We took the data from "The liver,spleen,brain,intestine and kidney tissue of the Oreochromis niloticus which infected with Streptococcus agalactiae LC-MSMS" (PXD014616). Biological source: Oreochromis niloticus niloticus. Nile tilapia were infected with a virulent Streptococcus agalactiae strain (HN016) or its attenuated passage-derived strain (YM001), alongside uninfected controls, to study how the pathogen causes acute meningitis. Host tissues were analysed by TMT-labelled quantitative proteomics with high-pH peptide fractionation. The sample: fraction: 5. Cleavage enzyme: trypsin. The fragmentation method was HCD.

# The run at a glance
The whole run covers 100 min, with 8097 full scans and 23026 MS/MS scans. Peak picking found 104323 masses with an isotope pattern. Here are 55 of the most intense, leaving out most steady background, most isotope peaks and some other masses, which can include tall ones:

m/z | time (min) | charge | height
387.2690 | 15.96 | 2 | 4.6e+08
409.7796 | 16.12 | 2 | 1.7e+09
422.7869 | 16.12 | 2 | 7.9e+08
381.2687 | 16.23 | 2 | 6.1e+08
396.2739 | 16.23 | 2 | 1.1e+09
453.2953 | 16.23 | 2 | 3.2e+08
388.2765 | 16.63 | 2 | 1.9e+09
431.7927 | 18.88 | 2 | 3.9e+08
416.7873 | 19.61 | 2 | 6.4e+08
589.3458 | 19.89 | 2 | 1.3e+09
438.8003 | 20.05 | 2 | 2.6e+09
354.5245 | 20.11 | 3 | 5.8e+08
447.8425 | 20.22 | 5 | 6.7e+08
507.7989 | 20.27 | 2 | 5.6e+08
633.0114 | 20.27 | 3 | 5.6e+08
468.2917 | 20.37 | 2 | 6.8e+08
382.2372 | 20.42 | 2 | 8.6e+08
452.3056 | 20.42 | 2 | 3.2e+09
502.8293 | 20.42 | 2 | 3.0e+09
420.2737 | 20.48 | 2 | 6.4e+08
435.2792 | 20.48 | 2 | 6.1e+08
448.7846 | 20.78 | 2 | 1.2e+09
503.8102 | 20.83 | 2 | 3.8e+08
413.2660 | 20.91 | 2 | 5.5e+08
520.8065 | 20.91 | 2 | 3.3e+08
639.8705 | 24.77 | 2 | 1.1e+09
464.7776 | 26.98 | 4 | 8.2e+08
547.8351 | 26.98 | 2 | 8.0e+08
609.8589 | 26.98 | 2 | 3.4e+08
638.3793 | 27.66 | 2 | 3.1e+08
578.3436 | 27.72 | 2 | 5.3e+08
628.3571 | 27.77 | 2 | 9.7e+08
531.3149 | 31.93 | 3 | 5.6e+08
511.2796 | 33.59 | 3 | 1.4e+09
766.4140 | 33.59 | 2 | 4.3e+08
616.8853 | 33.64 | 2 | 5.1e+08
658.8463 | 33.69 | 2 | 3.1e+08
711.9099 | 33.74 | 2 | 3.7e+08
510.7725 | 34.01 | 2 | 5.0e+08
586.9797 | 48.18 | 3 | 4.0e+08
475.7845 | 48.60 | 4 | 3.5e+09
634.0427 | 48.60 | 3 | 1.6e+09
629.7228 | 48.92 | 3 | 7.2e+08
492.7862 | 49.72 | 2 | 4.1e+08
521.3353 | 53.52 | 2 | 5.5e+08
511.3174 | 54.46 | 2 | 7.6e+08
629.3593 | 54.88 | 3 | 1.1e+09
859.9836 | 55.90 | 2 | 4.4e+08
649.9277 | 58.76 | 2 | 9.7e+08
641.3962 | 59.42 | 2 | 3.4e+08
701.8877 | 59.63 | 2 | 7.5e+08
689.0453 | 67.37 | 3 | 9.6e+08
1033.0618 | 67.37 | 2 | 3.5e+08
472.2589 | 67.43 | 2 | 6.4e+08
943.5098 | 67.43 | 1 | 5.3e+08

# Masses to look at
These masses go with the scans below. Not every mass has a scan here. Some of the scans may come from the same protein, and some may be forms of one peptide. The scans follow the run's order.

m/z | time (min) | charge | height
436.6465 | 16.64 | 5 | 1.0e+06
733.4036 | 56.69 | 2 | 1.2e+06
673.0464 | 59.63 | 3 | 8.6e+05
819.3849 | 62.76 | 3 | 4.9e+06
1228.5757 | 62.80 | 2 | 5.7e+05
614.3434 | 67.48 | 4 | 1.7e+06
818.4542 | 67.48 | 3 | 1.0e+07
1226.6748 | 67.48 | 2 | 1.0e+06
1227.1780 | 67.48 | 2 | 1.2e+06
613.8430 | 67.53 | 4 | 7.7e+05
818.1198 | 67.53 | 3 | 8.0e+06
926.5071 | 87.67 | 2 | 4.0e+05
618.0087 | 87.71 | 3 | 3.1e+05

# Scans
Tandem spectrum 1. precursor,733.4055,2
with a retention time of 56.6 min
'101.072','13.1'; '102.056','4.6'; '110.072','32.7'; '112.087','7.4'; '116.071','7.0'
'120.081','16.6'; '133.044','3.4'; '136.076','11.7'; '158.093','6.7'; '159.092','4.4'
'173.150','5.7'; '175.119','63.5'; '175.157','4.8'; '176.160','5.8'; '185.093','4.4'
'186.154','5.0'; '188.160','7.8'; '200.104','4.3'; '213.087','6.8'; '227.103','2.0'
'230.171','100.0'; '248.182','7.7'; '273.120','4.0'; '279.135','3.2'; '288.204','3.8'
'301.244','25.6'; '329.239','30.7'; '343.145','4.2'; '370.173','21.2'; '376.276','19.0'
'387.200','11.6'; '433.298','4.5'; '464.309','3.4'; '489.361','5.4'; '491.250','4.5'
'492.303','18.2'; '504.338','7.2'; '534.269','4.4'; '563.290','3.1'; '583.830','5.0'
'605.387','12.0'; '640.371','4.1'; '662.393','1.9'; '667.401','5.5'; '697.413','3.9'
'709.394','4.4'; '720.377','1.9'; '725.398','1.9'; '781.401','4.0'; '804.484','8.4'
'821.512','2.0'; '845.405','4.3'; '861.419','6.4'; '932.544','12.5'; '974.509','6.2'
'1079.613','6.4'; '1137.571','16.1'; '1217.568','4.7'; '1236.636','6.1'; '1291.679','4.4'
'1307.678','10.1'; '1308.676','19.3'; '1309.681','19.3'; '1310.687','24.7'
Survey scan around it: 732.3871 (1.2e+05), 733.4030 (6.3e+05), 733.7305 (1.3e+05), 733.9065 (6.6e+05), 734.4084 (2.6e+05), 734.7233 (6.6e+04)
Suggested sequence: (+229.16)-VYLQAQFPDR
Certainty: 99%
Annotation: 101.072 = imm. Q; 112.087 = imm. R-NH3; 120.081 = imm. F; 136.076 = imm. Y; 158.093 = y_1-NH3; 175.119 = y_1; 185.093 = PD-CO internal; 200.104 = QA internal; 213.087 = PD internal; 230.171 = intact tag; 273.120 = y_2-NH3; 301.244 = a_1; 329.239 = b_1; 370.173 = y_3-NH3; 387.200 = y_3; 464.309 = a_2; 492.303 = b_2; 534.269 = y_4; 605.387 = b_3; 804.484 = b_5; 861.419 = y_7; 932.544 = b_6; 974.509 = y_8; 1079.613 = b_7; 1137.571 = y_9

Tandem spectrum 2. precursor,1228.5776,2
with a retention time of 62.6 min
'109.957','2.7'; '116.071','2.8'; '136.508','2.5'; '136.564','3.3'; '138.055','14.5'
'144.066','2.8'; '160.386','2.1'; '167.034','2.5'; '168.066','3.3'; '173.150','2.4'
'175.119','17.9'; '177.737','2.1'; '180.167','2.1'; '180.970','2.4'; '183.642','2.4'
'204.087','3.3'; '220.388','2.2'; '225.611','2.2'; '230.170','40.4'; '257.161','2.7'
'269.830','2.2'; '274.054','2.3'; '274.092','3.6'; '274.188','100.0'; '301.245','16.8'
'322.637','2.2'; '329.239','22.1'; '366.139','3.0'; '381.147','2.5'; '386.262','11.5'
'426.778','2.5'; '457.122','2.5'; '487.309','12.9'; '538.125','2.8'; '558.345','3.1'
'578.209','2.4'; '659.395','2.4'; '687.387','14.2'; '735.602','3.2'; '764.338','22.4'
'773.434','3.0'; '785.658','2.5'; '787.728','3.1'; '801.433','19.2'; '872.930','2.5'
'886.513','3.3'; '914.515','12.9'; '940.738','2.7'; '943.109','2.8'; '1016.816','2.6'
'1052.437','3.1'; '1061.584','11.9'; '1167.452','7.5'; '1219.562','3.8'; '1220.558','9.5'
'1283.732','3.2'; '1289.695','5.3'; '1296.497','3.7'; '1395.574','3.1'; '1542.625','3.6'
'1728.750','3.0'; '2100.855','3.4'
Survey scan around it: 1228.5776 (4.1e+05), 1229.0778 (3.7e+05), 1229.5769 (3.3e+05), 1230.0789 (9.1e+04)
Suggested sequence: (+229.16)-VGTAENIFVEC(+57.02)QDC(+57.02)TGGDVR
Certainty: 99%
Annotation: 175.119 = y_1; 230.170 = intact tag; 257.161 = y_2-NH3; 274.188 = y_2; 301.245 = a_1; 329.239 = b_1; 386.262 = b_2; 487.309 = b_3; 558.345 = b_4; 659.395 = a_5; 687.387 = b_5; 764.338 = y_7; 773.434 = a_6; 801.433 = b_6; 914.515 = b_7; 1061.584 = b_8; 1167.452 = y_10; 1219.562 = precursor-H2O^2; 1289.695 = b_10; 1296.497 = y_11; 1395.574 = y_12; 1542.625 = y_13

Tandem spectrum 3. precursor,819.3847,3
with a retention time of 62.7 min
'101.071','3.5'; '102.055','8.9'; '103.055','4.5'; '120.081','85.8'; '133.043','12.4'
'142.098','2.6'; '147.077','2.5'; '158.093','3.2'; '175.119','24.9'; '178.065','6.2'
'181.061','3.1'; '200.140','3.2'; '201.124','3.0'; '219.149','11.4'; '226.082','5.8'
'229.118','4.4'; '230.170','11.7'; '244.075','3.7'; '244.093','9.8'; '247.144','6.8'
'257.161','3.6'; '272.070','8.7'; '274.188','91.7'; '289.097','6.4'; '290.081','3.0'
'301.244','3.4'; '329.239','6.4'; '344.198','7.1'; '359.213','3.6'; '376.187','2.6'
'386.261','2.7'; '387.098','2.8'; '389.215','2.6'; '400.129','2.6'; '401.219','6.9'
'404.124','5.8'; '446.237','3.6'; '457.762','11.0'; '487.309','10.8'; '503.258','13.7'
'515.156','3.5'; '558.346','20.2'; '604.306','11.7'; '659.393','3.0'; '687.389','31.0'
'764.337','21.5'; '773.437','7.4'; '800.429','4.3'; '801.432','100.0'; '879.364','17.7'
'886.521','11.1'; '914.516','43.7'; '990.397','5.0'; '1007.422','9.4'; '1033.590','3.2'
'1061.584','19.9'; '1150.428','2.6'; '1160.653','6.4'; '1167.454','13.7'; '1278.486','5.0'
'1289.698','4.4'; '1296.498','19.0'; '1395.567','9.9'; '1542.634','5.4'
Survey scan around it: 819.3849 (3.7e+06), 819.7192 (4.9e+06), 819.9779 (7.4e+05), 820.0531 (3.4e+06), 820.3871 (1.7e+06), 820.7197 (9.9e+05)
Same neutral mass as scan 2, at another charge and at about the same time. Recurring here: scan 2's b_10, y_1, y_2, y_7, y_10, y_11, y_12 and y_13.
Suggested sequence: (+229.16)-VGTAENIFVEC(+57.02)QDC(+57.02)TGGDVR
Certainty: 99%
Annotation: 101.071 = imm. Q; 102.055 = imm. E; 120.081 = imm. F; 133.043 = imm. C(cam); 158.093 = y_1-NH3; 175.119 = y_1; 201.124 = VE-CO internal; 219.149 = FV-CO internal; 226.082 = EN-H2O internal; 229.118 = VE internal; 230.170 = intact tag; 244.093 = EN internal; 247.144 = FV internal; 257.161 = y_2-NH3; 272.070 = EC(+57.02)-H2O internal; 274.188 = y_2; 289.097 = C(+57.02)Q internal; 290.081 = EC(+57.02) internal; 301.244 = a_1; 329.239 = b_1; 376.187 = FVE internal; 386.261 = b_2; 389.215 = y_3; 404.124 = C(+57.02)QD internal; 446.237 = y_4; 487.309 = b_3; 503.258 = y_5; 558.346 = b_4; 604.306 = y_6; 659.393 = a_5; 687.389 = b_5; 764.337 = y_7; 773.437 = a_6; 801.432 = b_6; 879.364 = y_8; 886.521 = a_7; 914.516 = b_7; 990.397 = y_9-NH3; 1007.422 = y_9; 1033.590 = a_8; 1061.584 = b_8; 1150.428 = y_10-NH3; 1160.653 = b_9; 1167.454 = y_10; 1278.486 = y_11-H2O; 1289.698 = b_10; 1296.498 = y_11; 1395.567 = y_12; 1542.634 = y_13

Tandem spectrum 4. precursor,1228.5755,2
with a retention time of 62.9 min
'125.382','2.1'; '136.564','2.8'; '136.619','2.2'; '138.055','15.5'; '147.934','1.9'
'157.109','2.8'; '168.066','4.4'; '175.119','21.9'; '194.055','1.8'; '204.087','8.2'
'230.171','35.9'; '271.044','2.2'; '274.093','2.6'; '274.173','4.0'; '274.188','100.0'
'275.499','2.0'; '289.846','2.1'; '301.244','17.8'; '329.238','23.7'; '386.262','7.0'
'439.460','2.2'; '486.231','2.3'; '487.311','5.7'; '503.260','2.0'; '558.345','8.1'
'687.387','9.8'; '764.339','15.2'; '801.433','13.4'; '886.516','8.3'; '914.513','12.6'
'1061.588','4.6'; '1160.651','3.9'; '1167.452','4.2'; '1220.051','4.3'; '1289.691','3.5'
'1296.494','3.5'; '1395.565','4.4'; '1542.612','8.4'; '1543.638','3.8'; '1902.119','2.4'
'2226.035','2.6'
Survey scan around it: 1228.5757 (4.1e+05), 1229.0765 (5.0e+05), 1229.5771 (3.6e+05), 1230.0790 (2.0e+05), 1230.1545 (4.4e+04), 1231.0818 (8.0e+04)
The same neutral mass as scan 3, at another charge and at about the same time. Shared peaks include scan 3's y_1, y_2, y_5, y_7, y_10, y_11, y_12 and y_13.
Suggested sequence: (+229.16)-VGTAENIFVEC(+57.02)QDC(+57.02)TGGDVR
Certainty: 99%
Annotation: 157.109 = y_1-H2O; 175.119 = y_1; 230.171 = intact tag; 274.188 = y_2; 301.244 = a_1; 329.238 = b_1; 386.262 = b_2; 486.231 = y_5-NH3; 487.311 = b_3; 503.260 = y_5; 558.345 = b_4; 687.387 = b_5; 764.339 = y_7; 801.433 = b_6; 886.516 = a_7; 914.513 = b_7; 1061.588 = b_8; 1160.651 = b_9; 1167.452 = y_10; 1220.051 = precursor-NH3^2; 1289.691 = b_10; 1296.494 = y_11; 1395.565 = y_12; 1542.612 = y_13

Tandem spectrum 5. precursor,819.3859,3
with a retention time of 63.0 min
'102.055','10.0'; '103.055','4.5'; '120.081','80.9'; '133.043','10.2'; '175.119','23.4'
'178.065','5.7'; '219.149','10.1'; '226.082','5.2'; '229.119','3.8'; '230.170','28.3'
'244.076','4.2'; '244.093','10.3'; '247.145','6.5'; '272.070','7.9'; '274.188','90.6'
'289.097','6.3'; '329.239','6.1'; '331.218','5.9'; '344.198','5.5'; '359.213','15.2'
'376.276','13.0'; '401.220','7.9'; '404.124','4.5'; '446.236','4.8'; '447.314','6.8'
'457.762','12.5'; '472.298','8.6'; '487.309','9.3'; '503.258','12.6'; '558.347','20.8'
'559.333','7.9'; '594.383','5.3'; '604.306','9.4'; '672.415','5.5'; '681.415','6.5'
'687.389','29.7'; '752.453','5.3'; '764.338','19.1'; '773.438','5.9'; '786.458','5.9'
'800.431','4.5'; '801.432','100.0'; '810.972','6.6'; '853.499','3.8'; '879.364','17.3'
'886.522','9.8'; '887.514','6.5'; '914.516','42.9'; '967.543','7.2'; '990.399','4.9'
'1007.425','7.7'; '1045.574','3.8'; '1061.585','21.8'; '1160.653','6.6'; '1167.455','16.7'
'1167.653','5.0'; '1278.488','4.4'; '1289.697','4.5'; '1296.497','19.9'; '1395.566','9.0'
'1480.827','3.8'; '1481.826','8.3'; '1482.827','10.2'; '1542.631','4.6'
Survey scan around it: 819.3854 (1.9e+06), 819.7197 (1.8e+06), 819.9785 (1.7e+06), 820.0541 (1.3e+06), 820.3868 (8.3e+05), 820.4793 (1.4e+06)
Same neutral mass as scan 4, in a different charge state and at about the same time. The peaks in common include scan 4's y_1, y_2, y_5, y_7, y_10, y_11, y_12 and y_13.
Suggested sequence: (+229.16)-VGTAENIFVEC(+57.02)QDC(+57.02)TGGDVR
Certainty: 99%
Annotation: 102.055 = imm. E; 120.081 = imm. F; 133.043 = imm. C(cam); 175.119 = y_1; 219.149 = FV-CO internal; 226.082 = EN-H2O internal; 229.119 = VE internal; 230.170 = intact tag; 244.093 = EN internal; 247.145 = FV internal; 274.188 = y_2; 289.097 = C(+57.02)Q internal; 329.239 = b_1; 404.124 = C(+57.02)QD internal; 446.236 = y_4; 487.309 = b_3; 503.258 = y_5; 558.347 = b_4; 604.306 = y_6; 687.389 = b_5; 764.338 = y_7; 773.438 = a_6; 801.432 = b_6; 879.364 = y_8; 886.522 = a_7; 914.516 = b_7; 990.399 = y_9-NH3; 1007.425 = y_9; 1061.585 = b_8; 1160.653 = b_9; 1167.455 = y_10; 1278.488 = y_11-H2O; 1289.697 = b_10; 1296.497 = y_11; 1395.566 = y_12; 1542.631 = y_13
Another precursor seems to contribute: (+229.16)-ELSLNTASFAK(+229.16) (2+), giving 376.276 = y_1; 447.314 = y_2; 472.298 = b_2; 559.333 = b_3; 594.383 = y_3; 672.415 = b_4; 681.415 = y_4; 752.453 = y_5; 786.458 = b_5; 853.499 = y_6; 967.543 = y_7; 1045.574 = b_8; 1167.653 = y_9

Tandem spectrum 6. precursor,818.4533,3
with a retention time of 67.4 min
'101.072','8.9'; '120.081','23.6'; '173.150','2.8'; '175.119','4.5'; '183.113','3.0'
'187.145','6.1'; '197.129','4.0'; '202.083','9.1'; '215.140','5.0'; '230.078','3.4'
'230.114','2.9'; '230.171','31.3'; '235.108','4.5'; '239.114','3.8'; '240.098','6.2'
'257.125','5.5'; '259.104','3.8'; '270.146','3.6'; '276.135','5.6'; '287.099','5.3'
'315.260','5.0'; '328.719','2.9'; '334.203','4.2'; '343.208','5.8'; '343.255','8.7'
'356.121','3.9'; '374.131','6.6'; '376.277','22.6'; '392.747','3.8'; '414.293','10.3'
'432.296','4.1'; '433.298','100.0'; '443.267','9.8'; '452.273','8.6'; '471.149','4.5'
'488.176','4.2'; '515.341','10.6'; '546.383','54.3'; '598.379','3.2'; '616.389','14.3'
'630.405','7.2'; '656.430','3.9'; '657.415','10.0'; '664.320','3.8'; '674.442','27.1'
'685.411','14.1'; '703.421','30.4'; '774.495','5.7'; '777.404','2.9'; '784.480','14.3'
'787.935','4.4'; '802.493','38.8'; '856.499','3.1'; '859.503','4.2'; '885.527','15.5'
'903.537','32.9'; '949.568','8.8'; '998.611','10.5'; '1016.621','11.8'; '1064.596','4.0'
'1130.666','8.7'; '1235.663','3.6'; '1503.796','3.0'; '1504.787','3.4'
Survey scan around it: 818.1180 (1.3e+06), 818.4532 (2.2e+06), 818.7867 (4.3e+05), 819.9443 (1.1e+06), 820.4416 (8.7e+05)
Suggested sequence: (+229.16)-LATTSVTLNSGNDFQQLGK(+229.16) picked at isotope +1
Certainty: 85%
Not ruled out: (+229.16)-LATTSVTLNSGNDQFQLGK(+229.16) picked at isotope +1 (prob. 10%)
Annotation for the first candidate: 101.072 = imm. Q; 120.081 = imm. F; 187.145 = TL-CO internal; 197.129 = TL-H2O internal; 202.083 = NS internal; 215.140 = TL internal; 230.078 = ND internal; 230.171 = intact tag; 257.125 = QQ internal; 259.104 = NSG internal; 276.135 = FQ internal; 287.099 = GND internal; 315.260 = a_1; 343.255 = b_1; 374.131 = SGND internal; 376.277 = y_1; 414.293 = b_2; 433.298 = y_2; 515.341 = b_3; 546.383 = y_3; 598.379 = b_4-H2O; 616.389 = b_4; 656.430 = y_4-H2O; 657.415 = y_4-NH3; 674.442 = y_4; 685.411 = b_5-H2O; 703.421 = b_5; 774.495 = a_6; 784.480 = b_6-H2O; 802.493 = b_6; 885.527 = b_7-H2O; 903.537 = b_7; 949.568 = y_6; 998.611 = b_8-H2O; 1016.621 = b_8; 1064.596 = y_7; 1130.666 = b_9; 1235.663 = y_9; 1503.796 = b_13; 1504.787 = b_13 13C

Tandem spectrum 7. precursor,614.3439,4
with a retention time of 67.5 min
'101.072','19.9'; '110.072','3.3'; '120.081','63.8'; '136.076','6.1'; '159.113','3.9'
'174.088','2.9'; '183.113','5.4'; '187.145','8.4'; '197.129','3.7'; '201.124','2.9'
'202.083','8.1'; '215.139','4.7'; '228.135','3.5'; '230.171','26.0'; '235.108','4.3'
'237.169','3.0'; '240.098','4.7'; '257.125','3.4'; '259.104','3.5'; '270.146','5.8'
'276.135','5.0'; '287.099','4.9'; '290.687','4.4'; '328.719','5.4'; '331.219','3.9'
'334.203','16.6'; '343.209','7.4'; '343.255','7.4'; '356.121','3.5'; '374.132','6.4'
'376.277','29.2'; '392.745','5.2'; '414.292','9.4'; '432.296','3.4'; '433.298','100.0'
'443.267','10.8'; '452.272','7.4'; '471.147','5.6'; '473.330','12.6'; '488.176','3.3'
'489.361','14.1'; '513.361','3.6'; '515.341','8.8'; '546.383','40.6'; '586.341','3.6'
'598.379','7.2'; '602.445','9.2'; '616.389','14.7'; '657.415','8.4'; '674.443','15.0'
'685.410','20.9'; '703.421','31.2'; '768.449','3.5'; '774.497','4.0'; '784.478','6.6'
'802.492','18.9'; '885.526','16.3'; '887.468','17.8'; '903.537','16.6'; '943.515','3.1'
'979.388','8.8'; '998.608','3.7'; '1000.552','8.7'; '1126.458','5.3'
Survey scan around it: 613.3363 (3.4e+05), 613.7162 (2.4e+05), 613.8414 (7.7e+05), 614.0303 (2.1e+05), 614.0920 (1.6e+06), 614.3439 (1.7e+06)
Suggested sequence: (+229.16)-LATTSVTLNSGNDFQQLGK(+229.16) picked at isotope +2
Certainty: 65%
Not ruled out: (+229.16)-LATTSVTLNSGNDFQ(+0.98)QLGK(+229.16) picked at isotope +1 (prob. 30%)
Annotation for the first candidate: 101.072 = imm. Q; 120.081 = imm. F; 174.088 = NS-CO internal; 183.113 = VT-H2O internal; 187.145 = TL-CO internal; 197.129 = TL-H2O internal; 201.124 = VT internal; 202.083 = NS internal; 215.139 = TL internal; 228.135 = LN internal; 230.171 = intact tag; 257.125 = QQ internal; 259.104 = NSG internal; 276.135 = FQ internal; 287.099 = GND internal; 343.255 = b_1; 374.132 = SGND internal; 376.277 = y_1; 414.292 = b_2; 433.298 = y_2; 515.341 = b_3; 546.383 = y_3; 598.379 = b_4-H2O; 616.389 = b_4; 657.415 = y_4-NH3; 674.443 = y_4; 685.410 = b_5-H2O; 703.421 = b_5; 774.497 = a_6; 784.478 = b_6-H2O; 802.492 = b_6; 885.526 = b_7-H2O; 903.537 = b_7; 998.608 = b_8-H2O

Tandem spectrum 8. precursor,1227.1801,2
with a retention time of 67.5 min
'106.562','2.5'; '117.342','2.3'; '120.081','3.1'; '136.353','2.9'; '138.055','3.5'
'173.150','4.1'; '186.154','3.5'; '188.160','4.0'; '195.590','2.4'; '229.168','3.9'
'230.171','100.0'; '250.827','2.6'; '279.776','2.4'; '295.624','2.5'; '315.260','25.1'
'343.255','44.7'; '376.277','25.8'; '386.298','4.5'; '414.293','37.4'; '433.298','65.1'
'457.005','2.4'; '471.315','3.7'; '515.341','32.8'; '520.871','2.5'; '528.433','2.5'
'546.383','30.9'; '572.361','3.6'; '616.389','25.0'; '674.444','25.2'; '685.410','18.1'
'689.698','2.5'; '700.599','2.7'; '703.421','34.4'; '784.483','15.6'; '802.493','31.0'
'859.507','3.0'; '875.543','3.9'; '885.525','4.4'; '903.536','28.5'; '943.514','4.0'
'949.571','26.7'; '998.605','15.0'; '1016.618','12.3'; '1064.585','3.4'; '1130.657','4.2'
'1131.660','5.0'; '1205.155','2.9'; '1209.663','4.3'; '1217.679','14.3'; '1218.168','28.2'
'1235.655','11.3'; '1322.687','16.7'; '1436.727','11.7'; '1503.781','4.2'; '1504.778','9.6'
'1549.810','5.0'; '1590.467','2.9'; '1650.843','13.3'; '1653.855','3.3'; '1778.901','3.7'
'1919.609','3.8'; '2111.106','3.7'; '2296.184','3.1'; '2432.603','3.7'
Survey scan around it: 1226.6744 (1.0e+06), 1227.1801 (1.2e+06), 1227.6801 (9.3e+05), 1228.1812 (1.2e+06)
Suggested sequence: (+229.16)-LATTSVTLNSGNDFQQLGK(+229.16) picked at isotope +1
Certainty: 99%
Annotation: 120.081 = imm. F; 230.171 = intact tag; 315.260 = a_1; 343.255 = b_1; 376.277 = y_1; 386.298 = a_2; 414.293 = b_2; 433.298 = y_2; 515.341 = b_3; 546.383 = y_3; 616.389 = b_4; 674.444 = y_4; 685.410 = b_5-H2O; 703.421 = b_5; 784.483 = b_6-H2O; 802.493 = b_6; 875.543 = a_7; 885.525 = b_7-H2O; 903.536 = b_7; 949.571 = y_6; 998.605 = b_8-H2O; 1016.618 = b_8; 1064.585 = y_7; 1130.657 = b_9; 1131.660 = b_9 13C; 1217.679 = b_10; 1218.168 = precursor-NH3^2; 1235.655 = y_9; 1322.687 = y_10; 1436.727 = y_11; 1503.781 = b_13; 1504.778 = b_13 13C; 1549.810 = y_12; 1650.843 = b_14; 1778.901 = b_15

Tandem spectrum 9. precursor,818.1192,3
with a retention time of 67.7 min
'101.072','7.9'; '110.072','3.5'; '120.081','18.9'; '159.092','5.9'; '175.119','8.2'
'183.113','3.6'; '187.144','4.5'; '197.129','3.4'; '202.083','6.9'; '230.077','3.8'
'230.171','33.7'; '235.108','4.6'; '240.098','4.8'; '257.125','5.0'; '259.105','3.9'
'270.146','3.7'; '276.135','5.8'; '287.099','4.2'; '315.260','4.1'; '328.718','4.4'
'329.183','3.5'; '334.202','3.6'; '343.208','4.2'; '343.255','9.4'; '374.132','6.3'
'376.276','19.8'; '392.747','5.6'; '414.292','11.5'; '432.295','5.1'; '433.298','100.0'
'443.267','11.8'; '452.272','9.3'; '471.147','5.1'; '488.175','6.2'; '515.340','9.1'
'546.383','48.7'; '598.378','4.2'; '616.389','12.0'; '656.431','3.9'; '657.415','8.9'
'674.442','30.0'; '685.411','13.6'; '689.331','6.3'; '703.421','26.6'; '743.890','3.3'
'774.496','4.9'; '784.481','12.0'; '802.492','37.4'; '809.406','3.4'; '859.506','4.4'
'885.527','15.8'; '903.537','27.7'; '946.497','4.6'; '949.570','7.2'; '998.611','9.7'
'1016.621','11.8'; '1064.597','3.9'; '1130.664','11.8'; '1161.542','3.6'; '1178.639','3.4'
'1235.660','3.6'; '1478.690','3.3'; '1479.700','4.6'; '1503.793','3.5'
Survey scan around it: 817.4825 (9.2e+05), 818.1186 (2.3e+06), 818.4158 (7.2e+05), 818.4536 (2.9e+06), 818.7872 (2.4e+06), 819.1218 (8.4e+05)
Suggested sequence: (+229.16)-LATTSVTLNSGNDFQQLGK(+229.16)
Certainty: 90%
Not ruled out: (+229.16)-LATTSVTLNSGNDQFQLGK(+229.16) (prob. 5%)
Annotation for the first candidate: 101.072 = imm. Q; 120.081 = imm. F; 202.083 = NS internal; 230.077 = ND internal; 230.171 = intact tag; 257.125 = QQ internal; 259.105 = NSG internal; 276.135 = FQ internal; 287.099 = GND internal; 315.260 = a_1; 329.183 = TLN internal; 343.255 = b_1; 374.132 = SGND internal; 376.276 = y_1; 414.292 = b_2; 433.298 = y_2; 515.340 = b_3; 546.383 = y_3; 598.378 = b_4-H2O; 616.389 = b_4; 656.431 = y_4-H2O; 657.415 = y_4-NH3; 674.442 = y_4; 685.411 = b_5-H2O; 703.421 = b_5; 774.496 = a_6; 784.481 = b_6-H2O; 802.492 = b_6; 885.527 = b_7-H2O; 903.537 = b_7; 949.570 = y_6; 998.611 = b_8-H2O; 1016.621 = b_8; 1064.597 = y_7; 1130.664 = b_9; 1178.639 = y_8; 1235.660 = y_9; 1503.793 = b_13

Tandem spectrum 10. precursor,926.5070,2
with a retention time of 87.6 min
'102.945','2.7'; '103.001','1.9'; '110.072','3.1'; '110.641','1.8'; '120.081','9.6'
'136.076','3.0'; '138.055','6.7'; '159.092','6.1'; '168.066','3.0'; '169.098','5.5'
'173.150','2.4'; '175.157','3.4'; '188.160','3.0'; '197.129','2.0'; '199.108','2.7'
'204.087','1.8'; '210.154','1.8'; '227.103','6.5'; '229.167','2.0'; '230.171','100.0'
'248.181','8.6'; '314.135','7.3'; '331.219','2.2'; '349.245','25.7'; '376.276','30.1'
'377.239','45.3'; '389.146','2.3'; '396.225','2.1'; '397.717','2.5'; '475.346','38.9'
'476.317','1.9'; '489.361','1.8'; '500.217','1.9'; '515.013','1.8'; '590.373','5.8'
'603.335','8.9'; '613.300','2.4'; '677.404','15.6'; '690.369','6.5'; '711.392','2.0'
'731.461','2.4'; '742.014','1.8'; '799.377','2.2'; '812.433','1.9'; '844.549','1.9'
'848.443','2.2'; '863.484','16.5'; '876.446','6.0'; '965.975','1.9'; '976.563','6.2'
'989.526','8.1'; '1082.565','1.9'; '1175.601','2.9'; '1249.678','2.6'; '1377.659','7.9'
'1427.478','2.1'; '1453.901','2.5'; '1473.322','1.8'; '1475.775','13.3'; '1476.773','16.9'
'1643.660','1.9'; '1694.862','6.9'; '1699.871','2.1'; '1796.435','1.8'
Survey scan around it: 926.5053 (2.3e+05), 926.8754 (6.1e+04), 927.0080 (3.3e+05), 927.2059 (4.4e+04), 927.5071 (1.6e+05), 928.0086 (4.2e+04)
Suggested sequence: (+229.16)-FPESWLWSDVK(+229.16)
Certainty: 99%
Annotation: 120.081 = imm. F; 159.092 = imm. W; 199.108 = PE-CO internal; 227.103 = PE internal; 230.171 = intact tag; 314.135 = PES internal; 349.245 = a_1; 376.276 = y_1; 377.239 = b_1; 389.146 = WSD internal; 475.346 = y_2; 500.217 = PESW internal; 590.373 = y_3; 603.335 = b_3; 613.300 = PESWL internal; 677.404 = y_4; 690.369 = b_4; 799.377 = PESWLW internal; 863.484 = y_5; 876.446 = b_5; 976.563 = y_6; 989.526 = b_6; 1175.601 = b_7; 1249.678 = y_8; 1377.659 = b_9; 1475.775 = y_10; 1476.773 = y_10 13C

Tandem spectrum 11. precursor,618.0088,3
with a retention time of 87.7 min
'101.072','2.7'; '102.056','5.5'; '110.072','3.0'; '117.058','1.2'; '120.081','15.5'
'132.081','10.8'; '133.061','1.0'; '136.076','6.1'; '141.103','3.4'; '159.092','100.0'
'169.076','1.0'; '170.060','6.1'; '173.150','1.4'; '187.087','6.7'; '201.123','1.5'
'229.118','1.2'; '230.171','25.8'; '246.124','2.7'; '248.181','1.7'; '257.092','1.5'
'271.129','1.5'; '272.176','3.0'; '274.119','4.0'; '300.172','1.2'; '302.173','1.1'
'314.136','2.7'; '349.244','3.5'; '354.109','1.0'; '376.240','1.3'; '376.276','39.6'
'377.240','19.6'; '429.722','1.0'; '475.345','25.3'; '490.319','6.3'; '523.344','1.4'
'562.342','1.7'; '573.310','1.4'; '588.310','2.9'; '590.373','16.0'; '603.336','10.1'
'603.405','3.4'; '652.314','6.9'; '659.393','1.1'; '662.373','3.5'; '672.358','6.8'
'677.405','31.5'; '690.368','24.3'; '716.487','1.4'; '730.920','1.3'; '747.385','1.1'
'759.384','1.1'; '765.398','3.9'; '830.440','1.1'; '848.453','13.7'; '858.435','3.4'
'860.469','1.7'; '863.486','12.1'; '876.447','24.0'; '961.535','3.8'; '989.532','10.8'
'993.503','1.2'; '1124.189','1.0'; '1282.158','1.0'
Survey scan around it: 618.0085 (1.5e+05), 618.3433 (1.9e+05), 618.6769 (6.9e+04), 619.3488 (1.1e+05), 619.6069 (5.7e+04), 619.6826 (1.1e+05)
The same neutral mass as scan 10, in a different charge state and at about the same time. Shared peaks include that scan's b_4, b_5, b_6, y_1, y_2, y_3, y_4 and y_5.
Suggested sequence: (+229.16)-FPESWLWSDVK(+229.16)
Certainty: 99%
Annotation: 102.056 = imm. E; 120.081 = imm. F; 159.092 = imm. W; 230.171 = intact tag; 246.124 = SW-CO internal; 272.176 = WL-CO internal; 274.119 = SW internal; 300.172 = WL internal; 314.136 = PES internal; 349.244 = a_1; 376.276 = y_1; 377.240 = b_1; 475.345 = y_2; 573.310 = y_7-NH3^2; 590.373 = y_3; 603.336 = b_3; 659.393 = y_4-H2O; 662.373 = a_4; 672.358 = b_4-H2O; 677.405 = y_4; 690.368 = b_4; 848.453 = a_5; 858.435 = b_5-H2O; 863.486 = y_5; 876.447 = b_5; 961.535 = a_6; 989.532 = b_6

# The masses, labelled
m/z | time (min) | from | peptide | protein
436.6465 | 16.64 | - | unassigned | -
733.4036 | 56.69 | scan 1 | (+229.16)-VYLQAQFPDR | Complement C3 (A0A669BCM3)
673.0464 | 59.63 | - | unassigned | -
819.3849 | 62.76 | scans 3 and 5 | (+229.16)-VGTAENIFVEC(+57.02)QDC(+57.02)TGGDVR | a variant or close relative of Complement C3 (A0A669BCM3)
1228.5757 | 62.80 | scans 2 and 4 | (+229.16)-VGTAENIFVEC(+57.02)QDC(+57.02)TGGDVR | a variant or close relative of Complement C3 (A0A669BCM3)
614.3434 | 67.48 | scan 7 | (+229.16)-LATTSVTLNSGNDFQQLGK(+229.16) picked at isotope +2 (uncertain) | Complement C3 (A0A669BCM3)
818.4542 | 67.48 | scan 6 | (+229.16)-LATTSVTLNSGNDFQQLGK(+229.16) picked at isotope +1 | Complement C3 (A0A669BCM3)
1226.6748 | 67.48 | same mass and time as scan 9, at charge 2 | (+229.16)-LATTSVTLNSGNDFQQLGK(+229.16) | Complement C3 (A0A669BCM3)
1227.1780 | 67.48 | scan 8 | (+229.16)-LATTSVTLNSGNDFQQLGK(+229.16) picked at isotope +1 | Complement C3 (A0A669BCM3)
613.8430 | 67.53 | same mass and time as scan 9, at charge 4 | (+229.16)-LATTSVTLNSGNDFQQLGK(+229.16) | Complement C3 (A0A669BCM3)
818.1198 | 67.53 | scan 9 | (+229.16)-LATTSVTLNSGNDFQQLGK(+229.16) | Complement C3 (A0A669BCM3)
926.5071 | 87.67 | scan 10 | (+229.16)-FPESWLWSDVK(+229.16) | a variant or close relative of Complement C3 (A0A669BCM3)
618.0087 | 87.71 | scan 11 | (+229.16)-FPESWLWSDVK(+229.16) | a variant or close relative of Complement C3 (A0A669BCM3)

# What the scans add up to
- Scans 1, 2, 3, 4, 5, 6, 7, 8, 9, 10 and 11: 4 peptides of Complement C3 (LOC100700974, A0A669BCM3) or of its close relatives.